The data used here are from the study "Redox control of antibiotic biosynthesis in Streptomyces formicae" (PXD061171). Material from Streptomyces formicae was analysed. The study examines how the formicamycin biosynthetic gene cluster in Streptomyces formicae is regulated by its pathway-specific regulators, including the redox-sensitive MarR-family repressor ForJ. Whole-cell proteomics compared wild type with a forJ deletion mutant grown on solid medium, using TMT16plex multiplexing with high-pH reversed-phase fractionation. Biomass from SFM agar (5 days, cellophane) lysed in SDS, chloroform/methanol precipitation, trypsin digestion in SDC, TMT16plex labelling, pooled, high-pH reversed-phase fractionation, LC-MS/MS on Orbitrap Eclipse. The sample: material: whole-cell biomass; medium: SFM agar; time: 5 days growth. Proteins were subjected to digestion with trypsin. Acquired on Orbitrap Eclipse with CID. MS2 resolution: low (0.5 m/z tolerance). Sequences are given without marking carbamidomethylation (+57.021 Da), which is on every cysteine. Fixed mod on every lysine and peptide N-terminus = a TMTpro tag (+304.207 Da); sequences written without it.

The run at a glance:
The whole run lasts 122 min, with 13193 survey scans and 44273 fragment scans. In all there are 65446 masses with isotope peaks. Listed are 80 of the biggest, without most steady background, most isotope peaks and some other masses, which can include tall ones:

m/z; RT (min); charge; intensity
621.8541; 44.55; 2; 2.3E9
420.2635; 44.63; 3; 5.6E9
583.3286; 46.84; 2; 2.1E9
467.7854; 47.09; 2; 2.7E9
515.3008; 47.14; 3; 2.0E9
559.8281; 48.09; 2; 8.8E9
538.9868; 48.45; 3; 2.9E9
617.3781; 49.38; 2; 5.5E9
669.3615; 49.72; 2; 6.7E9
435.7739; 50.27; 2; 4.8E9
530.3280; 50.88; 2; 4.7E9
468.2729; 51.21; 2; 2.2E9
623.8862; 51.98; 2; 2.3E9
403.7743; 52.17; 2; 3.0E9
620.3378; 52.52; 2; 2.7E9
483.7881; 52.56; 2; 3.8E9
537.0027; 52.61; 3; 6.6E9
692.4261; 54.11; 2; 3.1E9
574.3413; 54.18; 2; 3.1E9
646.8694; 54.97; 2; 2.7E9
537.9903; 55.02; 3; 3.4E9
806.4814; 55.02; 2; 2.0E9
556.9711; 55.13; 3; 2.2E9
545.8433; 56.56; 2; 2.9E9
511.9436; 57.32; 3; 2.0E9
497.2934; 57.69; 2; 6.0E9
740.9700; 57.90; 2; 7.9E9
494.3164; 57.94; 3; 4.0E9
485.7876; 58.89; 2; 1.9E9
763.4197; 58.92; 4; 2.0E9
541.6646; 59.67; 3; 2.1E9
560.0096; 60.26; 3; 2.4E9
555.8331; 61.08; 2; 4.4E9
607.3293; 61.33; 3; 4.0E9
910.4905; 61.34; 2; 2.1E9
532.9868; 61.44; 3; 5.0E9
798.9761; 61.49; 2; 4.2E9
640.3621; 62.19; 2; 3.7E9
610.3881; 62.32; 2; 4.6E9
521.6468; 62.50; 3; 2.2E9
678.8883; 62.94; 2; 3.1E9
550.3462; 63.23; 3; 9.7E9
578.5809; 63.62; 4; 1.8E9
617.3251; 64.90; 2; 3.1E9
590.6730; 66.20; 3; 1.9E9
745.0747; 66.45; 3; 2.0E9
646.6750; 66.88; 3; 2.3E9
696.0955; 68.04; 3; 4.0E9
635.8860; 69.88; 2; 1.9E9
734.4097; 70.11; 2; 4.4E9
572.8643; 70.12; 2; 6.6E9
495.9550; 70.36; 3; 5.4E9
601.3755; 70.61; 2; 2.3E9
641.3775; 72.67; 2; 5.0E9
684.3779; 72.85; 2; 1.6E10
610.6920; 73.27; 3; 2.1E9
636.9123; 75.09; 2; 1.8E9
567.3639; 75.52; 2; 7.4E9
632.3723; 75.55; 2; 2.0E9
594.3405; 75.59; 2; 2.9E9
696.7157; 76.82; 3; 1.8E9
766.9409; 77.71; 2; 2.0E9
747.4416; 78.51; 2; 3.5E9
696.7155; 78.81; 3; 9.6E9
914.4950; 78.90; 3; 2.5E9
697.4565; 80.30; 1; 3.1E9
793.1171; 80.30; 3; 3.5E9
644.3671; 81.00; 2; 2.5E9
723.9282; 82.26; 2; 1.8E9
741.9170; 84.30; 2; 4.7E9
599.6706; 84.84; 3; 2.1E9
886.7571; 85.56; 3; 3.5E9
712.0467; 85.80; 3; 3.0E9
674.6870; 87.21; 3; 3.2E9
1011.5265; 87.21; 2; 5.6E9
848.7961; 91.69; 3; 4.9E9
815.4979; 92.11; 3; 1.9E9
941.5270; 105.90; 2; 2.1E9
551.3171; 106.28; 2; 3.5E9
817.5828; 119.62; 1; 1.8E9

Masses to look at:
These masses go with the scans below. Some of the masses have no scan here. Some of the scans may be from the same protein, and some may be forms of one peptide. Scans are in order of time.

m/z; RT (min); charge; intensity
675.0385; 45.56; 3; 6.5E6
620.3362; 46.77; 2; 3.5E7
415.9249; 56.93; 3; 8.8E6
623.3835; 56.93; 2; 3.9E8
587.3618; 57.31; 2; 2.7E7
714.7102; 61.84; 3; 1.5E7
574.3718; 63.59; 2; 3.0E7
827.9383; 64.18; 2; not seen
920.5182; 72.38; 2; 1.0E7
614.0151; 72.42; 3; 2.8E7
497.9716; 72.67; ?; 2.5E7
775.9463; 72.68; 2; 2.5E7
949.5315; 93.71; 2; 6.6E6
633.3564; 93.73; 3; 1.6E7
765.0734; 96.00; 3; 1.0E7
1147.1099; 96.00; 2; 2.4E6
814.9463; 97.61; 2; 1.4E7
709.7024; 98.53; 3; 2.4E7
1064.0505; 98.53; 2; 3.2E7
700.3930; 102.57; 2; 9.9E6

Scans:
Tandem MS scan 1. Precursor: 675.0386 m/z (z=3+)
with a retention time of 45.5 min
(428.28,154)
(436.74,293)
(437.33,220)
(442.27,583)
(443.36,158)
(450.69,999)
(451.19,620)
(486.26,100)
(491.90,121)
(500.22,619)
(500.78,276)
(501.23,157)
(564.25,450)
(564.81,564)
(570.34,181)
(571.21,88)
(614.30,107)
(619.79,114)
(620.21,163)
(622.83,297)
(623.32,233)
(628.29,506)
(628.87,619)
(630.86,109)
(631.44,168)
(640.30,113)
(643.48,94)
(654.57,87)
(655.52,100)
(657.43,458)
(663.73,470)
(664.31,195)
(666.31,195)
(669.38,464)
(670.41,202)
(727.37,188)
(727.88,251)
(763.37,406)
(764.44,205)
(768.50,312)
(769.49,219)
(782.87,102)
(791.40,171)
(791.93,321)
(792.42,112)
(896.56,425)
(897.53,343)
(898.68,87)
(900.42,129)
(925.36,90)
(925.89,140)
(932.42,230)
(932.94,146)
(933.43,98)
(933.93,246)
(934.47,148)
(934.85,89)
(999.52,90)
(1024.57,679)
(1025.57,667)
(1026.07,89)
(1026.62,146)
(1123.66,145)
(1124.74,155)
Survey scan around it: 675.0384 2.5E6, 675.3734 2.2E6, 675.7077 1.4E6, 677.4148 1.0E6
Top candidate: EASGNHVQQVVQPAVR (0.99)
From: Cell division protein FtsI [Peptidoglycan synthetase] (KY5_2722c, A0A291Q7H5)
Interpreted peaks:
(428.28,154) ?
(436.74,293) ?
(437.33,220) ?
(442.27,583) y4
(443.36,158) y4+i
(450.69,999) b6^2
(451.19,620) ?
(486.26,100) ?
(491.90,121) ?
(500.22,619) b7^2
(500.78,276) ?
(501.23,157) ?
(564.25,450) b8^2 or a3
(564.81,564) ?
(570.34,181) y5
(571.21,88) y5+i
(614.30,107) ?
(619.79,114) ?
(620.21,163) ?
(622.83,297) ?
(623.32,233) ?
(628.29,506) b9^2
(628.87,619) ?
(630.86,109) y11^2
(631.44,168) ?
(640.30,113) ?
(643.48,94) ?
(654.57,87) ?
(655.52,100) ?
(657.43,458) ?
(663.73,470) ?
(664.31,195) ?
(666.31,195) ?
(669.38,464) y6
(670.41,202) y6+i
(727.37,188) ?
(727.88,251) b11^2
(763.37,406) b5
(764.44,205) b5+i
(768.50,312) y7
(769.49,219) ?
(782.87,102) ?
(791.40,171) b12^2
(791.93,321) ?
(792.42,112) ?
(896.56,425) y8
(897.53,343) ?
(898.68,87) ?
(900.42,129) b6
(925.36,90) ?
(925.89,140) ?
(932.42,230) ?
(932.94,146) ?
(933.43,98) ?
(933.93,246) ?
(934.47,148) ?
(934.85,89) ?
(999.52,90) b7
(1024.57,679) y9
(1025.57,667) ?
(1026.07,89) ?
(1026.62,146) ?
(1123.66,145) y10
(1124.74,155) ?

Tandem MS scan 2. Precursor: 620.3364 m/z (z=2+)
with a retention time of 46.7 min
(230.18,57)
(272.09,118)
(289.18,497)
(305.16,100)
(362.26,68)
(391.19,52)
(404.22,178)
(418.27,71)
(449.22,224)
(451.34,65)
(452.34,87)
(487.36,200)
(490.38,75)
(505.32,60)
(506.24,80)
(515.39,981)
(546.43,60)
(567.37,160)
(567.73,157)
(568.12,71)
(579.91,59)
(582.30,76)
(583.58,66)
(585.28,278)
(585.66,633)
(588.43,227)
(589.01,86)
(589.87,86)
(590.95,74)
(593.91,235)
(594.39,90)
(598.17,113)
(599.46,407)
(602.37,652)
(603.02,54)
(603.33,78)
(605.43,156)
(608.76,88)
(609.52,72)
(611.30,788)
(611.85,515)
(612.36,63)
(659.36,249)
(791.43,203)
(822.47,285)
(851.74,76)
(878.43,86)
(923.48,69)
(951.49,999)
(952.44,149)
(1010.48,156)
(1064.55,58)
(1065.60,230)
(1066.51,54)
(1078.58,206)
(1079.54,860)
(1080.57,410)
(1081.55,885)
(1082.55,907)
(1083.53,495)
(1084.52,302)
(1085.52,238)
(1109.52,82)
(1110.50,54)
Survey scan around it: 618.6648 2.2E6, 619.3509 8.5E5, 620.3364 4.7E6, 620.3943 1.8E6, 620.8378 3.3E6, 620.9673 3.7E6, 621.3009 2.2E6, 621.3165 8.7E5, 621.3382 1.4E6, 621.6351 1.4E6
Top candidate: GSPLYENR (0.99)
From: Flavodoxin (KY5_7219, A0A291QL31)
Interpreted peaks:
(230.18,57) ?
(272.09,118) y2-17
(289.18,497) y2
(305.16,100) ?
(362.26,68) b1
(391.19,52) ?
(404.22,178) ?
(418.27,71) y3
(449.22,224) b2
(451.34,65) ?
(452.34,87) ?
(487.36,200) ?
(490.38,75) ?
(505.32,60) ?
(506.24,80) ?
(515.39,981) ?
(546.43,60) b3
(567.37,160) ?
(567.73,157) ?
(568.12,71) ?
(579.91,59) ?
(582.30,76) ?
(583.58,66) ?
(585.28,278) ?
(585.66,633) ?
(588.43,227) ?
(589.01,86) ?
(589.87,86) ?
(590.95,74) ?
(593.91,235) ?
(594.39,90) ?
(598.17,113) ?
(599.46,407) ?
(602.37,652) ?
(603.02,54) ?
(603.33,78) ?
(605.43,156) ?
(608.76,88) ?
(609.52,72) ?
(611.30,788) p-18^2
(611.85,515) ?
(612.36,63) ?
(659.36,249) b4
(791.43,203) y6
(822.47,285) b5
(851.74,76) ?
(878.43,86) y7
(923.48,69) a6
(951.49,999) b6
(952.44,149) b6+i
(1010.48,156) ?
(1064.55,58) ?
(1065.60,230) b7
(1066.51,54) b7+i
(1078.58,206) ?
(1079.54,860) ?
(1080.57,410) ?
(1081.55,885) ?
(1082.55,907) ?
(1083.53,495) ?
(1084.52,302) ?
(1085.52,238) ?
(1109.52,82) ?
(1110.50,54) ?

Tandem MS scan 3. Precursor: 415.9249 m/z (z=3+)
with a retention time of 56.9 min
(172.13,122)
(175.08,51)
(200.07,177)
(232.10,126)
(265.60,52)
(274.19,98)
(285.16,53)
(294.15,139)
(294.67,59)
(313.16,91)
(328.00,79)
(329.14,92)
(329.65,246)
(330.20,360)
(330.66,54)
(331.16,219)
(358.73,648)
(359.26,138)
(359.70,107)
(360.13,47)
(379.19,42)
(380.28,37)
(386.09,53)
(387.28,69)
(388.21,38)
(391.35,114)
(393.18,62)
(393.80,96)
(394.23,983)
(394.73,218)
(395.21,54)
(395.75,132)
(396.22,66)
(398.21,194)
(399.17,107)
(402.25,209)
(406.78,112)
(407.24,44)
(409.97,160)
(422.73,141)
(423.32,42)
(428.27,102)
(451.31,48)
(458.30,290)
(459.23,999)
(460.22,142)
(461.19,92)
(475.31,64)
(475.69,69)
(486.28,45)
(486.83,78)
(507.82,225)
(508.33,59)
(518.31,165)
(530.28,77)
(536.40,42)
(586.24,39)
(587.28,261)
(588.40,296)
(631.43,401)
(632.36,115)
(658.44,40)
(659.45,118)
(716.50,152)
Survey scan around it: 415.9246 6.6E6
Top candidate: VAIAGAGAVGR (0.99)
From: TrkA family potassium uptake protein (J4032_09535, A0ABY3WHW6)
Interpreted peaks:
(172.13,122) ?
(175.08,51) y1
(200.07,177) ?
(232.10,126) y2
(265.60,52) y6^2
(274.19,98) ?
(285.16,53) ?
(294.15,139) y7^2
(294.67,59) ?
(313.16,91) y3-18
(328.00,79) ?
(329.14,92) ?
(329.65,246) y8^2
(330.20,360) ?
(330.66,54) ?
(331.16,219) y3
(358.73,648) b5^2
(359.26,138) ?
(359.70,107) ?
(360.13,47) ?
(379.19,42) ?
(380.28,37) ?
(386.09,53) ?
(387.28,69) ?
(388.21,38) ?
(391.35,114) ?
(393.18,62) ?
(393.80,96) ?
(394.23,983) b6^2
(394.73,218) ?
(395.21,54) ?
(395.75,132) ?
(396.22,66) ?
(398.21,194) ?
(399.17,107) ?
(402.25,209) y4
(406.78,112) ?
(407.24,44) ?
(409.97,160) p-18^3
(422.73,141) b7^2
(423.32,42) ?
(428.27,102) ?
(451.31,48) ?
(458.30,290) ?
(459.23,999) y5
(460.22,142) y5+i
(461.19,92) ?
(475.31,64) b2
(475.69,69) ?
(486.28,45) ?
(486.83,78) ?
(507.82,225) b9^2
(508.33,59) ?
(518.31,165) ?
(530.28,77) y6
(536.40,42) b10^2
(586.24,39) ?
(587.28,261) y7
(588.40,296) b3
(631.43,401) a4
(632.36,115) ?
(658.44,40) y8
(659.45,118) b4
(716.50,152) b5

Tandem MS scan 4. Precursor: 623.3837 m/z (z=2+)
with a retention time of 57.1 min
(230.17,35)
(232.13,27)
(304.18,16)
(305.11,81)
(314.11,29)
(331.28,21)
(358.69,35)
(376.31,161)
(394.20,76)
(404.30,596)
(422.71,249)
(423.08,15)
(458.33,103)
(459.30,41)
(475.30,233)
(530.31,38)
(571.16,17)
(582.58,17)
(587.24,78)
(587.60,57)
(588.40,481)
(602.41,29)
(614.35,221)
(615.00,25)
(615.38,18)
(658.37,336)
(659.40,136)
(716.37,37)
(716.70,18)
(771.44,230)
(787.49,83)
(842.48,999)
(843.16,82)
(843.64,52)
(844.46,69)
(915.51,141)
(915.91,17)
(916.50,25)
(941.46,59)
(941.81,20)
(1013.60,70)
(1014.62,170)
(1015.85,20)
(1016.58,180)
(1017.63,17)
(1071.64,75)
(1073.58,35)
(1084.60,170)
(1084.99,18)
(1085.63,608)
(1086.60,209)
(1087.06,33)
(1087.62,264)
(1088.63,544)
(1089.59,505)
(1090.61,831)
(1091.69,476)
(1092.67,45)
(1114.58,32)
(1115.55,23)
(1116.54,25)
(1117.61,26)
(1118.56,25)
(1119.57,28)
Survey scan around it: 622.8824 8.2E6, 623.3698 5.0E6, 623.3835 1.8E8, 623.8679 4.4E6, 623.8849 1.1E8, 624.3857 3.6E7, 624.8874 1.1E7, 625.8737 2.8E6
The same neutral mass as scan 3, in a different charge state and at about the same time. Shared peaks include scan 3's b3, b4, b5, y2, y3, y6, y7 and y8.
Top candidate: VAIAGAGAVGR (0.99)
From: TrkA family potassium uptake protein (J4032_09535, A0ABY3WHW6)
Interpreted peaks:
(230.17,35) y5^2
(232.13,27) y2
(304.18,16) ?
(305.11,81) ?
(314.11,29) y3-17
(331.28,21) y3
(358.69,35) ?
(376.31,161) a1
(394.20,76) ?
(404.30,596) b1
(422.71,249) ?
(423.08,15) ?
(458.33,103) b2-17
(459.30,41) ?
(475.30,233) b2
(530.31,38) y6
(571.16,17) ?
(582.58,17) ?
(587.24,78) y7
(587.60,57) ?
(588.40,481) b3
(602.41,29) ?
(614.35,221) p-18^2
(615.00,25) ?
(615.38,18) ?
(658.37,336) y8
(659.40,136) b4
(716.37,37) b5
(716.70,18) ?
(771.44,230) y9
(787.49,83) b6
(842.48,999) y10
(843.16,82) ?
(843.64,52) ?
(844.46,69) b7
(915.51,141) b8
(915.91,17) ?
(916.50,25) ?
(941.46,59) ?
(941.81,20) ?
(1013.60,70) ?
(1014.62,170) b9
(1015.85,20) ?
(1016.58,180) ?
(1017.63,17) ?
(1071.64,75) b10
(1073.58,35) ?
(1084.60,170) ?
(1084.99,18) ?
(1085.63,608) ?
(1086.60,209) ?
(1087.06,33) ?
(1087.62,264) ?
(1088.63,544) ?
(1089.59,505) ?
(1090.61,831) ?
(1091.69,476) ?
(1092.67,45) ?
(1114.58,32) ?
(1115.55,23) ?
(1116.54,25) ?
(1117.61,26) ?
(1118.56,25) ?
(1119.57,28) ?

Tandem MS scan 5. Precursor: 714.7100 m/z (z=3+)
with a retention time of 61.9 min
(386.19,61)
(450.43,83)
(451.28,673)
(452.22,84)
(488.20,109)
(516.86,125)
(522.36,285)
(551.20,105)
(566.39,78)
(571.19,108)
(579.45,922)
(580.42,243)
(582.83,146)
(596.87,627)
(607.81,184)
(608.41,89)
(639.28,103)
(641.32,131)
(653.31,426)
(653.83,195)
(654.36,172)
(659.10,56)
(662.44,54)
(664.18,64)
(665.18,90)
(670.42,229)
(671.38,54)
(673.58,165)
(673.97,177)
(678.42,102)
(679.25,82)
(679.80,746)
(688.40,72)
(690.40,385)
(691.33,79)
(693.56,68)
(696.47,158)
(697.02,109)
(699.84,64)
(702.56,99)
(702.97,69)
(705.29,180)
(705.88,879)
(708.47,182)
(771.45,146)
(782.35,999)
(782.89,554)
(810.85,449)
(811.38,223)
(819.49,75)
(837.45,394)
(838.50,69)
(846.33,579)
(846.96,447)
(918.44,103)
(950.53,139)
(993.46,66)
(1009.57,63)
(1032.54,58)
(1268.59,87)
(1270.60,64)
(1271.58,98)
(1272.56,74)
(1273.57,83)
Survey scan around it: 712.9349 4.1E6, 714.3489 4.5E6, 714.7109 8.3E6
Top candidate: EHVTFGGCLEEGAK (0.99)
From: Flavodoxin (KY5_7219, A0A291QL31)
Interpreted peaks:
(386.19,61) b4^2
(450.43,83) ?
(451.28,673) y1
(452.22,84) y1+i
(488.20,109) b6^2
(516.86,125) b7^2
(522.36,285) y2
(551.20,105) ?
(566.39,78) ?
(571.19,108) b2
(579.45,922) y3
(580.42,243) y3+i
(582.83,146) ?
(596.87,627) b8^2
(607.81,184) ?
(608.41,89) ?
(639.28,103) ?
(641.32,131) ?
(653.31,426) b9^2
(653.83,195) ?
(654.36,172) ?
(659.10,56) ?
(662.44,54) ?
(664.18,64) ?
(665.18,90) ?
(670.42,229) b3
(671.38,54) b3+i
(673.58,165) ?
(673.97,177) ?
(678.42,102) ?
(679.25,82) ?
(679.80,746) ?
(688.40,72) ?
(690.40,385) y4-18
(691.33,79) y4-18+i
(693.56,68) ?
(696.47,158) ?
(697.02,109) ?
(699.84,64) ?
(702.56,99) ?
(702.97,69) ?
(705.29,180) ?
(705.88,879) ?
(708.47,182) y4
(771.45,146) b4
(782.35,999) b11^2
(782.89,554) ?
(810.85,449) b12^2
(811.38,223) ?
(819.49,75) y5-18
(837.45,394) y5
(838.50,69) y5+i
(846.33,579) b13^2
(846.96,447) ?
(918.44,103) b5
(950.53,139) y6
(993.46,66) ?
(1009.57,63) ?
(1032.54,58) b7
(1268.59,87) ?
(1270.60,64) ?
(1271.58,98) ?
(1272.56,74) ?
(1273.57,83) ?

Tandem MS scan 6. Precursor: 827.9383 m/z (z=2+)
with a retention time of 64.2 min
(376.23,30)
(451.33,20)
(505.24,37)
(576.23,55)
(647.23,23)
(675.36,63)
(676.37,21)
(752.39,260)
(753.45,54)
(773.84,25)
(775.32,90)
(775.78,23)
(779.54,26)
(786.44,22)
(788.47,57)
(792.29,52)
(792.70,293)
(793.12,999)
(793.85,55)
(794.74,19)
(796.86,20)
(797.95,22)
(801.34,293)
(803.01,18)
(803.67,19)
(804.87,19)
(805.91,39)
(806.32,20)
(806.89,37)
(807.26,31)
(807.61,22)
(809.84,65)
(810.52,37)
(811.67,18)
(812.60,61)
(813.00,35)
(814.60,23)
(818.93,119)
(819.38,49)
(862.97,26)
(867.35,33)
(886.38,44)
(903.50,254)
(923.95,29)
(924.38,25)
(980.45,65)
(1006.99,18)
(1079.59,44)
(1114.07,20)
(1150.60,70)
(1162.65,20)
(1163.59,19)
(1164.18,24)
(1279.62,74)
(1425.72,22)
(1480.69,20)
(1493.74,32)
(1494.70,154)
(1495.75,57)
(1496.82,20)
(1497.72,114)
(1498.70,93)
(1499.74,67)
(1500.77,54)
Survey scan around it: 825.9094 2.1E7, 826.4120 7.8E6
Top candidate: AEAVIDNGTFGTR (0.99)
From: Polyribonucleotide nucleotidyltransferase (pnp, A0A291QHG1)
Interpreted peaks:
(376.23,30) b1
(451.33,20) ?
(505.24,37) b2
(576.23,55) b3
(647.23,23) ?
(675.36,63) b4
(676.37,21) b4+i
(752.39,260) y7
(753.45,54) y7+i
(773.84,25) ?
(775.32,90) ?
(775.78,23) ?
(779.54,26) ?
(786.44,22) ?
(788.47,57) b5
(792.29,52) ?
(792.70,293) ?
(793.12,999) ?
(793.85,55) ?
(794.74,19) ?
(796.86,20) ?
(797.95,22) ?
(801.34,293) ?
(803.01,18) ?
(803.67,19) ?
(804.87,19) ?
(805.91,39) ?
(806.32,20) ?
(806.89,37) ?
(807.26,31) ?
(807.61,22) ?
(809.84,65) ?
(810.52,37) ?
(811.67,18) ?
(812.60,61) ?
(813.00,35) ?
(814.60,23) ?
(818.93,119) p-18^2
(819.38,49) ?
(862.97,26) ?
(867.35,33) y8
(886.38,44) ?
(903.50,254) b6
(923.95,29) ?
(924.38,25) ?
(980.45,65) y9
(1006.99,18) ?
(1079.59,44) y10
(1114.07,20) ?
(1150.60,70) y11
(1162.65,20) ?
(1163.59,19) ?
(1164.18,24) ?
(1279.62,74) y12
(1425.72,22) ?
(1480.69,20) b12
(1493.74,32) ?
(1494.70,154) ?
(1495.75,57) ?
(1496.82,20) ?
(1497.72,114) ?
(1498.70,93) ?
(1499.74,67) ?
(1500.77,54) ?

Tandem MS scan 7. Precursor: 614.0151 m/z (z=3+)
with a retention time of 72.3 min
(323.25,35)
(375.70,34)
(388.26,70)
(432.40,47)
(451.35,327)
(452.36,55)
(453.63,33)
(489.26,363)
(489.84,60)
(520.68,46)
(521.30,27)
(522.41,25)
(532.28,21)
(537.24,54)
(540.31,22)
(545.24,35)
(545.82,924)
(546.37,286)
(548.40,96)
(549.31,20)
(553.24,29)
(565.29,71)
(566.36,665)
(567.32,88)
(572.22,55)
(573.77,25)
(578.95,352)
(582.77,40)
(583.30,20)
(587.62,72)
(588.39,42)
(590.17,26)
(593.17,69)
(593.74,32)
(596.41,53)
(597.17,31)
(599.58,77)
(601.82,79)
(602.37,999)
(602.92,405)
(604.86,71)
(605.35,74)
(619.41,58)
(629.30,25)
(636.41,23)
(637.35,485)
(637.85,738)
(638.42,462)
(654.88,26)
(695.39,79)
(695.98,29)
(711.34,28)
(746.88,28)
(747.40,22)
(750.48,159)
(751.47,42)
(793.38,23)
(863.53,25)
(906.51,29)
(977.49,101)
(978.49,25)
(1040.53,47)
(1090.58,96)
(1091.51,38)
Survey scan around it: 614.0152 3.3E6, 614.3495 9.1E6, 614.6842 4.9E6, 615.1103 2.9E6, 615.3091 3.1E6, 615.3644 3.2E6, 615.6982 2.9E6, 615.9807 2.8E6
Top candidate: DDSGNLALIADK (0.99)
From: ThiJ/PfpI family protein (KY5_7117, A0A291QL09)
Interpreted peaks:
(323.25,35) ?
(375.70,34) ?
(388.26,70) ?
(432.40,47) ?
(451.35,327) y1
(452.36,55) y1+i
(453.63,33) ?
(489.26,363) b7^2
(489.84,60) ?
(520.68,46) ?
(521.30,27) ?
(522.41,25) ?
(532.28,21) ?
(537.24,54) ?
(540.31,22) ?
(545.24,35) ?
(545.82,924) b8^2
(546.37,286) ?
(548.40,96) y2-18
(549.31,20) ?
(553.24,29) ?
(565.29,71) ?
(566.36,665) y2
(567.32,88) y2+i
(572.22,55) ?
(573.77,25) ?
(578.95,352) ?
(582.77,40) ?
(583.30,20) ?
(587.62,72) ?
(588.39,42) ?
(590.17,26) ?
(593.17,69) ?
(593.74,32) ?
(596.41,53) ?
(597.17,31) ?
(599.58,77) ?
(601.82,79) ?
(602.37,999) b9^2
(602.92,405) ?
(604.86,71) ?
(605.35,74) ?
(619.41,58) y3-18
(629.30,25) ?
(636.41,23) ?
(637.35,485) y3
(637.85,738) b10^2
(638.42,462) ?
(654.88,26) ?
(695.39,79) b11^2
(695.98,29) ?
(711.34,28) ?
(746.88,28) ?
(747.40,22) ?
(750.48,159) y4
(751.47,42) y4+i
(793.38,23) b5
(863.53,25) y5
(906.51,29) b6
(977.49,101) b7
(978.49,25) b7+i
(1040.53,47) ?
(1090.58,96) b8
(1091.51,38) b8+i

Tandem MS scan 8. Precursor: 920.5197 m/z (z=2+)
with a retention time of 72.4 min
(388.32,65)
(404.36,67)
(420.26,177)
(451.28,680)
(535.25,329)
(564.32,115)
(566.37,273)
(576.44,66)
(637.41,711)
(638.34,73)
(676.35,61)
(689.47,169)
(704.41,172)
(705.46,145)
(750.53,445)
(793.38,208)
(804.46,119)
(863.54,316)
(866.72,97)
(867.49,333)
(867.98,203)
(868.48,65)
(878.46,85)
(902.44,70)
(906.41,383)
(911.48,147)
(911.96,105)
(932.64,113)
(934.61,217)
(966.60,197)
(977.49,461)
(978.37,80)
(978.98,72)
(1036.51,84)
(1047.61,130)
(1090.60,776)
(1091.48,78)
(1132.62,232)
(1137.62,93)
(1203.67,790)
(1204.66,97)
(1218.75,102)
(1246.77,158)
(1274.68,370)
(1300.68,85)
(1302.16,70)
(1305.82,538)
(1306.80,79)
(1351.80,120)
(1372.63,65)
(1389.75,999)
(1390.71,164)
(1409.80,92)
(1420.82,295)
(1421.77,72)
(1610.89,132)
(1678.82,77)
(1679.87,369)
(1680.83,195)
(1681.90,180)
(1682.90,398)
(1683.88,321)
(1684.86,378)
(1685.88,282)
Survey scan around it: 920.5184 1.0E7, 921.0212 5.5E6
The same neutral mass as scan 7, at another charge and at about the same time. Shared peaks include that scan's b6, b7, b8, y1, y2, y3, y4 and y5.
Top candidate: DDSGNLALIADK (0.99)
From: ThiJ/PfpI family protein (KY5_7117, A0A291QL09)
Interpreted peaks:
(388.32,65) ?
(404.36,67) ?
(420.26,177) b1
(451.28,680) y1
(535.25,329) b2
(564.32,115) ?
(566.37,273) y2
(576.44,66) ?
(637.41,711) y3
(638.34,73) y3+i
(676.35,61) ?
(689.47,169) ?
(704.41,172) ?
(705.46,145) ?
(750.53,445) y4
(793.38,208) b5
(804.46,119) ?
(863.54,316) y5
(866.72,97) ?
(867.49,333) ?
(867.98,203) ?
(868.48,65) ?
(878.46,85) a6
(902.44,70) ?
(906.41,383) b6
(911.48,147) p-18^2
(911.96,105) ?
(932.64,113) ?
(934.61,217) y6
(966.60,197) ?
(977.49,461) b7
(978.37,80) b7+i
(978.98,72) ?
(1036.51,84) ?
(1047.61,130) y7
(1090.60,776) b8
(1091.48,78) b8+i
(1132.62,232) ?
(1137.62,93) ?
(1203.67,790) b9
(1204.66,97) b9+i
(1218.75,102) y9
(1246.77,158) ?
(1274.68,370) b10
(1300.68,85) ?
(1302.16,70) ?
(1305.82,538) y10
(1306.80,79) y10+i
(1351.80,120) ?
(1372.63,65) b11-17
(1389.75,999) b11
(1390.71,164) b11+i
(1409.80,92) ?
(1420.82,295) y11
(1421.77,72) y11+i
(1610.89,132) ?
(1678.82,77) ?
(1679.87,369) ?
(1680.83,195) ?
(1681.90,180) ?
(1682.90,398) ?
(1683.88,321) ?
(1684.86,378) ?
(1685.88,282) ?

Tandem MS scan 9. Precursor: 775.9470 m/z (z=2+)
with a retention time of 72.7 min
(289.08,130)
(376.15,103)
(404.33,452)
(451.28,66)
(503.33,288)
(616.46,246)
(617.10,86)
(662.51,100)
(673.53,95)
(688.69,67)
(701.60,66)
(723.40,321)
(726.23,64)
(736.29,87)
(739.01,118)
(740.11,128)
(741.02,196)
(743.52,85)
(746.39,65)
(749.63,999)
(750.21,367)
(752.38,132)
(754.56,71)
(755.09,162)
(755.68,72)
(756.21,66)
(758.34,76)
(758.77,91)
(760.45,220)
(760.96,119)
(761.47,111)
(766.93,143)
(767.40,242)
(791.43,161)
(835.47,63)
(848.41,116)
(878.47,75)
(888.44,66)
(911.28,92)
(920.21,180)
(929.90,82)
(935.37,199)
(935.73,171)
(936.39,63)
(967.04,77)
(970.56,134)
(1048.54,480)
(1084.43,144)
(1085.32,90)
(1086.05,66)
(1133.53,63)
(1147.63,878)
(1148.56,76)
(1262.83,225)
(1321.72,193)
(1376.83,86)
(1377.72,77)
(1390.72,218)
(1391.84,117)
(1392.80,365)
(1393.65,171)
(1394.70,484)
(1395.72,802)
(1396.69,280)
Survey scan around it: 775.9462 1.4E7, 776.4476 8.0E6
Relative to scan 2, the neutral mass is about 311.22 Da heavier. The peaks in common include that scan's y2, y6 and y7. Moved by the same mass: that scan's b1 to 673.53 (b4 here), b2 to 760.45 (b5 here), b4 to 970.56 (b7 here), b6 to 1262.83 (b9 here), b7 to 1376.83 (b10 here).
Top candidate: VVLGSPLYENR (0.99)
From: Flavodoxin (KY5_7219, A0A291QL31)
Interpreted peaks:
(289.08,130) y2
(376.15,103) ?
(404.33,452) b1
(451.28,66) ?
(503.33,288) b2
(616.46,246) b3
(617.10,86) ?
(662.51,100) ?
(673.53,95) b4
(688.69,67) ?
(701.60,66) ?
(723.40,321) ?
(726.23,64) ?
(736.29,87) ?
(739.01,118) ?
(740.11,128) ?
(741.02,196) ?
(743.52,85) ?
(746.39,65) ?
(749.63,999) ?
(750.21,367) ?
(752.38,132) ?
(754.56,71) ?
(755.09,162) ?
(755.68,72) ?
(756.21,66) ?
(758.34,76) ?
(758.77,91) ?
(760.45,220) b5
(760.96,119) ?
(761.47,111) ?
(766.93,143) p-18^2
(767.40,242) ?
(791.43,161) y6
(835.47,63) ?
(848.41,116) ?
(878.47,75) y7
(888.44,66) ?
(911.28,92) ?
(920.21,180) ?
(929.90,82) ?
(935.37,199) y8
(935.73,171) ?
(936.39,63) ?
(967.04,77) ?
(970.56,134) b7
(1048.54,480) y9
(1084.43,144) ?
(1085.32,90) ?
(1086.05,66) ?
(1133.53,63) ?
(1147.63,878) y10
(1148.56,76) y10+i
(1262.83,225) b9
(1321.72,193) ?
(1376.83,86) b10
(1377.72,77) b10+i
(1390.72,218) ?
(1391.84,117) ?
(1392.80,365) ?
(1393.65,171) ?
(1394.70,484) ?
(1395.72,802) ?
(1396.69,280) ?

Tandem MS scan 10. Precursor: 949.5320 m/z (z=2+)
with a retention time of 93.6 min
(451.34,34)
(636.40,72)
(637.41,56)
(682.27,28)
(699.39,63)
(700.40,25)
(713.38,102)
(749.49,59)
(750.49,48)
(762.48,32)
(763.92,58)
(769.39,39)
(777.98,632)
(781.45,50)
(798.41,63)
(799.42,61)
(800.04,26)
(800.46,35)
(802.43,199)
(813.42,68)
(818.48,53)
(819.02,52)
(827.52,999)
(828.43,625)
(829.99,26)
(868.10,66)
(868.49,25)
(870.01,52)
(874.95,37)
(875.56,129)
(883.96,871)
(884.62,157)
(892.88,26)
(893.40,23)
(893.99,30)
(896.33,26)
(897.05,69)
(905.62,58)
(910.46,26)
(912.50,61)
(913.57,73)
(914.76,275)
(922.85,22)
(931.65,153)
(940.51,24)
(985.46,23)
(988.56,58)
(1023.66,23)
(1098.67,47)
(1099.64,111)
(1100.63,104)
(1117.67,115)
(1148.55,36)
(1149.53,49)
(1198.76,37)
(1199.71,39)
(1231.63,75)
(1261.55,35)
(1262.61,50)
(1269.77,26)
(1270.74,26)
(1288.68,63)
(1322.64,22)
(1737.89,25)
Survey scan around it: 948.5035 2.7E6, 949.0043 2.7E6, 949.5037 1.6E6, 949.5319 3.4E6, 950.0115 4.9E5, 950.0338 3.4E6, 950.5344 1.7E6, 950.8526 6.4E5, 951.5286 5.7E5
Top candidate: SIAGELLENGHEVLL (0.99)
From: TrkA family potassium uptake protein (J4032_09535, A0ABY3WHW6)
Interpreted peaks:
(451.34,34) ?
(636.40,72) ?
(637.41,56) ?
(682.27,28) ?
(699.39,63) ?
(700.40,25) ?
(713.38,102) b11^2
(749.49,59) ?
(750.49,48) ?
(762.48,32) b5
(763.92,58) ?
(769.39,39) ?
(777.98,632) b12^2
(781.45,50) y7
(798.41,63) ?
(799.42,61) ?
(800.04,26) ?
(800.46,35) ?
(802.43,199) ?
(813.42,68) ?
(818.48,53) ?
(819.02,52) ?
(827.52,999) b13^2
(828.43,625) ?
(829.99,26) ?
(868.10,66) ?
(868.49,25) ?
(870.01,52) ?
(874.95,37) ?
(875.56,129) b6
(883.96,871) b14^2
(884.62,157) ?
(892.88,26) ?
(893.40,23) y8-17
(893.99,30) ?
(896.33,26) ?
(897.05,69) ?
(905.62,58) ?
(910.46,26) y8
(912.50,61) ?
(913.57,73) ?
(914.76,275) ?
(922.85,22) ?
(931.65,153) ?
(940.51,24) p-18^2
(985.46,23) ?
(988.56,58) b7
(1023.66,23) y9
(1098.67,47) ?
(1099.64,111) b8-18
(1100.63,104) ?
(1117.67,115) b8
(1148.55,36) ?
(1149.53,49) ?
(1198.76,37) ?
(1199.71,39) ?
(1231.63,75) b9
(1261.55,35) ?
(1262.61,50) ?
(1269.77,26) ?
(1270.74,26) ?
(1288.68,63) b10
(1322.64,22) y12
(1737.89,25) ?

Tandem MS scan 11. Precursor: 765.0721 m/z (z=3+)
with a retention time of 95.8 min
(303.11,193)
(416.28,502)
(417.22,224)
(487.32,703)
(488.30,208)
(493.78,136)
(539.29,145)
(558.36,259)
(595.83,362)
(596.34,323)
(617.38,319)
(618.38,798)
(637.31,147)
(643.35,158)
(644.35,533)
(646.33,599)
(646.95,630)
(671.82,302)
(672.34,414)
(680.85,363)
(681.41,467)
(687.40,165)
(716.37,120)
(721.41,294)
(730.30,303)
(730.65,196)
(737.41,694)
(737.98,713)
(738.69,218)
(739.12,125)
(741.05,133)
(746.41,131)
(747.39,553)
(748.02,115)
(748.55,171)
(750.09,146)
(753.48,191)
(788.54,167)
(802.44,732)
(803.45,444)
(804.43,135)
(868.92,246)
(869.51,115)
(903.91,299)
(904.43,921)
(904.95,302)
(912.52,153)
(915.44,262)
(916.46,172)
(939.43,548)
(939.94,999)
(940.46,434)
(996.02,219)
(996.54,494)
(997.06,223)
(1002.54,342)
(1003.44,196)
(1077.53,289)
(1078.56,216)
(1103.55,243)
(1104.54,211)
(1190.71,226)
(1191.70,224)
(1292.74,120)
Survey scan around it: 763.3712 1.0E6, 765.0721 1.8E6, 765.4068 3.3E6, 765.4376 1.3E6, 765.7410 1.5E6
Top candidate: LLADACEITSLDEAALQR (0.99)
From: TrkA family potassium uptake protein (J4032_09535, A0ABY3WHW6)
Interpreted peaks:
(303.11,193) y2
(416.28,502) y3
(417.22,224) ?
(487.32,703) y4
(488.30,208) y4+i
(493.78,136) ?
(539.29,145) ?
(558.36,259) y5
(595.83,362) ?
(596.34,323) ?
(617.38,319) ?
(618.38,798) ?
(637.31,147) ?
(643.35,158) ?
(644.35,533) ?
(646.33,599) b9^2
(646.95,630) ?
(671.82,302) ?
(672.34,414) ?
(680.85,363) b10-18^2
(681.41,467) ?
(687.40,165) y6
(716.37,120) ?
(721.41,294) ?
(730.30,303) ?
(730.65,196) ?
(737.41,694) b11-18^2
(737.98,713) ?
(738.69,218) ?
(739.12,125) ?
(741.05,133) ?
(746.41,131) b11^2
(747.39,553) ?
(748.02,115) ?
(748.55,171) ?
(750.09,146) ?
(753.48,191) y13^2
(788.54,167) b5
(802.44,732) y7
(803.45,444) y7+i
(804.43,135) ?
(868.92,246) b13^2
(869.51,115) ?
(903.91,299) ?
(904.43,921) b14^2
(904.95,302) ?
(912.52,153) ?
(915.44,262) y8
(916.46,172) y8+i
(939.43,548) ?
(939.94,999) b15^2
(940.46,434) ?
(996.02,219) b16^2
(996.54,494) ?
(997.06,223) ?
(1002.54,342) y9
(1003.44,196) y9+i
(1077.53,289) b7
(1078.56,216) b7+i
(1103.55,243) y10
(1104.54,211) y10+i
(1190.71,226) b8
(1191.70,224) ?
(1292.74,120) ?

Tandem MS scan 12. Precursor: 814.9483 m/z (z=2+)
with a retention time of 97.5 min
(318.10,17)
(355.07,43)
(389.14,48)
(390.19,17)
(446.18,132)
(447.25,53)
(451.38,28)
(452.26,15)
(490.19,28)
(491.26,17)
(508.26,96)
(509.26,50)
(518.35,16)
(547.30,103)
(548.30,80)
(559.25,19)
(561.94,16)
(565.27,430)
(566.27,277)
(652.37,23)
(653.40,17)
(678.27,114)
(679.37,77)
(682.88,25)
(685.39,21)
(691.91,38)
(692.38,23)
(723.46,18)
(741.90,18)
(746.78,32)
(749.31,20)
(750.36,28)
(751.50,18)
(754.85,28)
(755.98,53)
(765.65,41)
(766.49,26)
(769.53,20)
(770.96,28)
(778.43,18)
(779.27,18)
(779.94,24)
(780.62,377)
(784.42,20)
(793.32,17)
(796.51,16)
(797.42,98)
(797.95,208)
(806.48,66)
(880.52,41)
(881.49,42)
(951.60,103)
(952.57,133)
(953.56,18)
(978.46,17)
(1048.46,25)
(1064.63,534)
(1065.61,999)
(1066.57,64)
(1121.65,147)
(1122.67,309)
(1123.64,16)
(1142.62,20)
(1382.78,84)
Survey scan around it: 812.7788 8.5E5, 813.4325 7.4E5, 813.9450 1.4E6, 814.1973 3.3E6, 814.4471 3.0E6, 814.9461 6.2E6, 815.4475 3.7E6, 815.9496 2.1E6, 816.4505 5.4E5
Top candidate: FTVLDAIGPYQT (0.99)
From: ThiJ/PfpI family protein (KY5_7117, A0A291QL09)
Interpreted peaks:
(318.10,17) ?
(355.07,43) ?
(389.14,48) ?
(390.19,17) ?
(446.18,132) ?
(447.25,53) ?
(451.38,28) ?
(452.26,15) ?
(490.19,28) y4-18
(491.26,17) ?
(508.26,96) y4
(509.26,50) ?
(518.35,16) ?
(547.30,103) y5-18
(548.30,80) ?
(559.25,19) ?
(561.94,16) ?
(565.27,430) y5
(566.27,277) ?
(652.37,23) b3
(653.40,17) ?
(678.27,114) y6
(679.37,77) ?
(682.88,25) ?
(685.39,21) ?
(691.91,38) ?
(692.38,23) ?
(723.46,18) ?
(741.90,18) ?
(746.78,32) ?
(749.31,20) ?
(750.36,28) ?
(751.50,18) ?
(754.85,28) ?
(755.98,53) ?
(765.65,41) b4
(766.49,26) b4+i
(769.53,20) ?
(770.96,28) ?
(778.43,18) ?
(779.27,18) ?
(779.94,24) ?
(780.62,377) ?
(784.42,20) ?
(793.32,17) ?
(796.51,16) ?
(797.42,98) ?
(797.95,208) ?
(806.48,66) ?
(880.52,41) b5
(881.49,42) ?
(951.60,103) b6
(952.57,133) ?
(953.56,18) ?
(978.46,17) ?
(1048.46,25) ?
(1064.63,534) b7
(1065.61,999) ?
(1066.57,64) ?
(1121.65,147) b8
(1122.67,309) ?
(1123.64,16) ?
(1142.62,20) ?
(1382.78,84) ?

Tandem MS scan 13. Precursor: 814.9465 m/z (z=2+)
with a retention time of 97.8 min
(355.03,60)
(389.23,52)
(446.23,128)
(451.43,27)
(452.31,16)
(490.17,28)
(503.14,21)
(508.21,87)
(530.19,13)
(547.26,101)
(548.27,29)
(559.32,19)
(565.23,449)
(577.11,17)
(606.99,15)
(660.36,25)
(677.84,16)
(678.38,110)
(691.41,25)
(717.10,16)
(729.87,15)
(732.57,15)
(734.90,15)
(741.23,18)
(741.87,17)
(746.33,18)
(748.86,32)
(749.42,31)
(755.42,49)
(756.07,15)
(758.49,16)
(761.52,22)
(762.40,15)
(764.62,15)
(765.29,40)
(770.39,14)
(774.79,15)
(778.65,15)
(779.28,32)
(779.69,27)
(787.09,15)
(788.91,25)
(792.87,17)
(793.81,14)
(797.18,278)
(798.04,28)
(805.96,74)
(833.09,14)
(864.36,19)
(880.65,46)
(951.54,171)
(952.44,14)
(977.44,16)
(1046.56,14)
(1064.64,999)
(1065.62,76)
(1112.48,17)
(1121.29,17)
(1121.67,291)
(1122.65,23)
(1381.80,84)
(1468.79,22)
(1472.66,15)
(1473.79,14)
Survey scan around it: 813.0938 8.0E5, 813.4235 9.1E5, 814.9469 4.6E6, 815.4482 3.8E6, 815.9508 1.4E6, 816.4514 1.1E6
The same precursor as scan 12 and at about the same time. Shared peaks include scan 12's b5, b6, b7, b8, y4, y5 and y6.
Top candidate: FTVLDAIGPYQT (0.99)
From: ThiJ/PfpI family protein (KY5_7117, A0A291QL09)
Interpreted peaks:
(355.03,60) ?
(389.23,52) ?
(446.23,128) ?
(451.43,27) ?
(452.31,16) ?
(490.17,28) y4-18
(503.14,21) ?
(508.21,87) y4
(530.19,13) ?
(547.26,101) y5-18
(548.27,29) ?
(559.32,19) ?
(565.23,449) y5
(577.11,17) ?
(606.99,15) ?
(660.36,25) y6-18
(677.84,16) ?
(678.38,110) y6
(691.41,25) ?
(717.10,16) ?
(729.87,15) ?
(732.57,15) ?
(734.90,15) ?
(741.23,18) ?
(741.87,17) ?
(746.33,18) ?
(748.86,32) ?
(749.42,31) y7
(755.42,49) ?
(756.07,15) ?
(758.49,16) ?
(761.52,22) ?
(762.40,15) ?
(764.62,15) ?
(765.29,40) ?
(770.39,14) ?
(774.79,15) ?
(778.65,15) ?
(779.28,32) ?
(779.69,27) ?
(787.09,15) ?
(788.91,25) ?
(792.87,17) ?
(793.81,14) ?
(797.18,278) ?
(798.04,28) ?
(805.96,74) p-18^2
(833.09,14) ?
(864.36,19) ?
(880.65,46) b5
(951.54,171) b6
(952.44,14) b6+i
(977.44,16) ?
(1046.56,14) ?
(1064.64,999) b7
(1065.62,76) b7+i
(1112.48,17) ?
(1121.29,17) ?
(1121.67,291) b8
(1122.65,23) b8+i
(1381.80,84) b10
(1468.79,22) ?
(1472.66,15) ?
(1473.79,14) ?

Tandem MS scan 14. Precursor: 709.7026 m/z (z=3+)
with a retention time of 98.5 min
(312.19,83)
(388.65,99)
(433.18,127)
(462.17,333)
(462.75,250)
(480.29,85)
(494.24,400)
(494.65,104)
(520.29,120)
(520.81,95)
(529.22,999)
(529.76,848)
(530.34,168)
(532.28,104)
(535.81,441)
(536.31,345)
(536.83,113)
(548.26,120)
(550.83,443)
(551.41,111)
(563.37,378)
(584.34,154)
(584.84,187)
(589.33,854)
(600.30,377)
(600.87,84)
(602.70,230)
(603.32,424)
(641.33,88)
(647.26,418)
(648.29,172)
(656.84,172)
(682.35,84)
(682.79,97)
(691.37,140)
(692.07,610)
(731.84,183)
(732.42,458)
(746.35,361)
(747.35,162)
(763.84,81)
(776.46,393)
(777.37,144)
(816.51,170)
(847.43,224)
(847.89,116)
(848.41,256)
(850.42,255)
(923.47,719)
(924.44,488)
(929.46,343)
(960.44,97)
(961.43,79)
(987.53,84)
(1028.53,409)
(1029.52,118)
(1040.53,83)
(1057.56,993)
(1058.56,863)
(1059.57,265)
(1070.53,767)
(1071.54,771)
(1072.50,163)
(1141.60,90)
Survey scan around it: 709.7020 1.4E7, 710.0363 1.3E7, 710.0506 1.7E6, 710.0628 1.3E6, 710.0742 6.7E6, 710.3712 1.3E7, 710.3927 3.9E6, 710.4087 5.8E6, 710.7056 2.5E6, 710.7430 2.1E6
Top candidate: DQLDFFPLTVDVEER (0.99)
From: Polyribonucleotide nucleotidyltransferase (pnp, A0A291QHG1)
Interpreted peaks:
(312.19,83) ?
(388.65,99) ?
(433.18,127) y3
(462.17,333) ?
(462.75,250) ?
(480.29,85) ?
(494.24,400) ?
(494.65,104) ?
(520.29,120) a2 or y9-18^2
(520.81,95) ?
(529.22,999) y9^2
(529.76,848) ?
(530.34,168) ?
(532.28,104) y4
(535.81,441) ?
(536.31,345) ?
(536.83,113) ?
(548.26,120) b2
(550.83,443) ?
(551.41,111) ?
(563.37,378) ?
(584.34,154) b7^2
(584.84,187) ?
(589.33,854) ?
(600.30,377) ?
(600.87,84) ?
(602.70,230) y10^2
(603.32,424) ?
(641.33,88) b8^2
(647.26,418) y5
(648.29,172) y5+i
(656.84,172) ?
(682.35,84) b9-18^2
(682.79,97) ?
(691.37,140) b9^2
(692.07,610) ?
(731.84,183) b10-18^2
(732.42,458) ?
(746.35,361) y6
(747.35,162) y6+i
(763.84,81) ?
(776.46,393) b4
(777.37,144) b4+i
(816.51,170) ?
(847.43,224) y7
(847.89,116) ?
(848.41,256) b12^2
(850.42,255) ?
(923.47,719) b5
(924.44,488) b5+i
(929.46,343) ?
(960.44,97) y8
(961.43,79) ?
(987.53,84) ?
(1028.53,409) ?
(1029.52,118) ?
(1040.53,83) y9-17
(1057.56,993) y9
(1058.56,863) ?
(1059.57,265) ?
(1070.53,767) b6
(1071.54,771) ?
(1072.50,163) ?
(1141.60,90) ?

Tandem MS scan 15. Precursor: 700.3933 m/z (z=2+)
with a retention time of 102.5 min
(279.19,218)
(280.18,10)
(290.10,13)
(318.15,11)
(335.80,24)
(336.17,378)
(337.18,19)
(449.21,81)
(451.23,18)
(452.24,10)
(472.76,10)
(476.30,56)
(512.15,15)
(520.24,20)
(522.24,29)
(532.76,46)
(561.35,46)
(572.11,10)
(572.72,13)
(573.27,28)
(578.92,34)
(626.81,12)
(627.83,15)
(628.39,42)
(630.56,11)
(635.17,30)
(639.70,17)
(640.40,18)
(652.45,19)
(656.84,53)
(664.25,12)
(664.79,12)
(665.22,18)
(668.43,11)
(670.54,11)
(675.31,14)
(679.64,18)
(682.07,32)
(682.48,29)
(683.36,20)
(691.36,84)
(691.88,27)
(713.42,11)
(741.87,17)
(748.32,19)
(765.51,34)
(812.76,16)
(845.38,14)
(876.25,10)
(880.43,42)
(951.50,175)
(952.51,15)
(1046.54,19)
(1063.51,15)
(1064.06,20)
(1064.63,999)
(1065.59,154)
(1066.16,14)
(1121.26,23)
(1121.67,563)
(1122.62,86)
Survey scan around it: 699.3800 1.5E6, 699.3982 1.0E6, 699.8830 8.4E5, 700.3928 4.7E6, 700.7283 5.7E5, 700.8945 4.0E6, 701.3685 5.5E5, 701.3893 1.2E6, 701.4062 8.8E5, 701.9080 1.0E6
Against scan 13, the neutral mass is about 229.11 Da lighter. The peaks in common include scan 13's b5, b6, b7 and b8. Shifted by that mass: that scan's y4 to 279.19 (y2 here), y5 to 336.17 (y3 here), y6 to 449.21 (y4 here).
Top candidate: FTVLDAIGPY (0.99)
From: ThiJ/PfpI family protein (KY5_7117, A0A291QL09)
Interpreted peaks:
(279.19,218) y2
(280.18,10) ?
(290.10,13) ?
(318.15,11) ?
(335.80,24) ?
(336.17,378) y3
(337.18,19) ?
(449.21,81) y4
(451.23,18) ?
(452.24,10) ?
(472.76,10) ?
(476.30,56) ?
(512.15,15) ?
(520.24,20) ?
(522.24,29) ?
(532.76,46) ?
(561.35,46) ?
(572.11,10) ?
(572.72,13) ?
(573.27,28) ?
(578.92,34) ?
(626.81,12) ?
(627.83,15) ?
(628.39,42) ?
(630.56,11) ?
(635.17,30) y6
(639.70,17) ?
(640.40,18) ?
(652.45,19) ?
(656.84,53) ?
(664.25,12) ?
(664.79,12) ?
(665.22,18) ?
(668.43,11) ?
(670.54,11) ?
(675.31,14) ?
(679.64,18) ?
(682.07,32) ?
(682.48,29) ?
(683.36,20) ?
(691.36,84) p-18^2
(691.88,27) ?
(713.42,11) ?
(741.87,17) ?
(748.32,19) ?
(765.51,34) b4
(812.76,16) ?
(845.38,14) ?
(876.25,10) ?
(880.43,42) b5
(951.50,175) b6
(952.51,15) b6+i
(1046.54,19) ?
(1063.51,15) ?
(1064.06,20) ?
(1064.63,999) b7
(1065.59,154) b7+i
(1066.16,14) ?
(1121.26,23) ?
(1121.67,563) b8
(1122.62,86) b8+i

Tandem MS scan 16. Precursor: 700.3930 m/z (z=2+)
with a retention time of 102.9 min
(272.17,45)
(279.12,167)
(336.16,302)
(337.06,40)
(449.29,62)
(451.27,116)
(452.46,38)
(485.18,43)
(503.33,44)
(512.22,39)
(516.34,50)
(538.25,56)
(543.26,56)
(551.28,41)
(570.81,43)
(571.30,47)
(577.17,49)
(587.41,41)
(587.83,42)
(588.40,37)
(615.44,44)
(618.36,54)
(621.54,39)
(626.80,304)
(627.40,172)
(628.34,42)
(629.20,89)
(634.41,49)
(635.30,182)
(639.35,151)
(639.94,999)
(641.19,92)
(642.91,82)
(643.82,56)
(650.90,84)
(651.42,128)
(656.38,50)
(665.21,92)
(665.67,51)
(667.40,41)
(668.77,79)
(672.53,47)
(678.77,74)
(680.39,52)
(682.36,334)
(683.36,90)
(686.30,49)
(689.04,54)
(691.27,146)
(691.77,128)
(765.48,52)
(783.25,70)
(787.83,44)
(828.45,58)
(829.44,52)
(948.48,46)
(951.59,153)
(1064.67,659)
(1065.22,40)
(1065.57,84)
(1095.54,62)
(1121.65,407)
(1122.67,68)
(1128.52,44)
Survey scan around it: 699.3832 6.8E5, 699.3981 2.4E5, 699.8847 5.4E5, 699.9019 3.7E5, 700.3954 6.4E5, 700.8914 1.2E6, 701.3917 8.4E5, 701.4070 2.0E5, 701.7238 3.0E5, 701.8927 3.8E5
The same precursor as scan 15 and at about the same time. Shared peaks include that scan's b4, b6, b7, b8, y2, y3, y4 and y6.
Top candidate: FTVLDAIGPY (0.98)
From: ThiJ/PfpI family protein (KY5_7117, A0A291QL09)
Interpreted peaks:
(272.17,45) ?
(279.12,167) y2
(336.16,302) y3
(337.06,40) ?
(449.29,62) y4
(451.27,116) ?
(452.46,38) ?
(485.18,43) ?
(503.33,44) ?
(512.22,39) ?
(516.34,50) ?
(538.25,56) ?
(543.26,56) ?
(551.28,41) ?
(570.81,43) ?
(571.30,47) ?
(577.17,49) ?
(587.41,41) ?
(587.83,42) ?
(588.40,37) ?
(615.44,44) ?
(618.36,54) ?
(621.54,39) ?
(626.80,304) ?
(627.40,172) ?
(628.34,42) ?
(629.20,89) ?
(634.41,49) b3-18
(635.30,182) y6
(639.35,151) ?
(639.94,999) ?
(641.19,92) ?
(642.91,82) ?
(643.82,56) ?
(650.90,84) ?
(651.42,128) ?
(656.38,50) ?
(665.21,92) ?
(665.67,51) ?
(667.40,41) ?
(668.77,79) ?
(672.53,47) ?
(678.77,74) ?
(680.39,52) ?
(682.36,334) ?
(683.36,90) ?
(686.30,49) ?
(689.04,54) ?
(691.27,146) p-18^2
(691.77,128) ?
(765.48,52) b4
(783.25,70) ?
(787.83,44) ?
(828.45,58) ?
(829.44,52) ?
(948.48,46) y9
(951.59,153) b6
(1064.67,659) b7
(1065.22,40) ?
(1065.57,84) ?
(1095.54,62) ?
(1121.65,407) b8
(1122.67,68) b8+i
(1128.52,44) ?

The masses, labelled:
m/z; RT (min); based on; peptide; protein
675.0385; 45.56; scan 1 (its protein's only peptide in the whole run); EASGNHVQQVVQPAVR; Cell division protein FtsI [Peptidoglycan synthetase] (A0A291Q7H5) (rests on one peptide)
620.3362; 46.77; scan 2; GSPLYENR; Flavodoxin (A0A291QL31)
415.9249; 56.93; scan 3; VAIAGAGAVGR; TrkA family potassium uptake protein (A0ABY3WHW6)
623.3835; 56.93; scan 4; VAIAGAGAVGR; TrkA family potassium uptake protein (A0ABY3WHW6)
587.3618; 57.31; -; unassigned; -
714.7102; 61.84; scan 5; EHVTFGGCLEEGAK; Flavodoxin (A0A291QL31)
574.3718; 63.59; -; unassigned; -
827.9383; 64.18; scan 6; AEAVIDNGTFGTR; pnp
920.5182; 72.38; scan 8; DDSGNLALIADK; ThiJ/PfpI family protein (A0A291QL09)
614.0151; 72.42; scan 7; DDSGNLALIADK; ThiJ/PfpI family protein (A0A291QL09)
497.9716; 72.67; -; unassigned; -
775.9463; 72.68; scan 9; VVLGSPLYENR; Flavodoxin (A0A291QL31)
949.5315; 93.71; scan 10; SIAGELLENGHEVLL; TrkA family potassium uptake protein (A0ABY3WHW6)
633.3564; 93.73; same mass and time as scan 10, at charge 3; SIAGELLENGHEVLL; TrkA family potassium uptake protein (A0ABY3WHW6)
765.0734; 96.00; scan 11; LLADACEITSLDEAALQR; TrkA family potassium uptake protein (A0ABY3WHW6)
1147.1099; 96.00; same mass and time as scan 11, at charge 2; LLADACEITSLDEAALQR; TrkA family potassium uptake protein (A0ABY3WHW6)
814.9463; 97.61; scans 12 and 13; FTVLDAIGPYQT; ThiJ/PfpI family protein (A0A291QL09)
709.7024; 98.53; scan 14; DQLDFFPLTVDVEER; pnp
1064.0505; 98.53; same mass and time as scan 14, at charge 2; DQLDFFPLTVDVEER; pnp
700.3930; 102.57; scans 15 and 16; FTVLDAIGPY; ThiJ/PfpI family protein (A0A291QL09)

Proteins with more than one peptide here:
- Scans 2, 5 and 9: 3 peptides of Flavodoxin (KY5_7219, A0A291QL31). These scans cover residues 51-61 and 116-129 of its 172 residues.
- Scans 3, 4, 10 and 11: 3 peptides of TrkA family potassium uptake protein (J4032_09535, A0ABY3WHW6). These scans cover residues 3-28 and 47-64 of its 226 residues.
- Scans 6 and 14: 2 peptides of Polyribonucleotide nucleotidyltransferase (pnp, A0A291QHG1). These scans cover residues 8-20 and 59-73 of its 738 residues.
- Scans 7, 8, 12, 13, 15 and 16: 3 peptides of ThiJ/PfpI family protein (KY5_7117, A0A291QL09). These scans cover residues 11-22 and 43-54 of its 210 residues.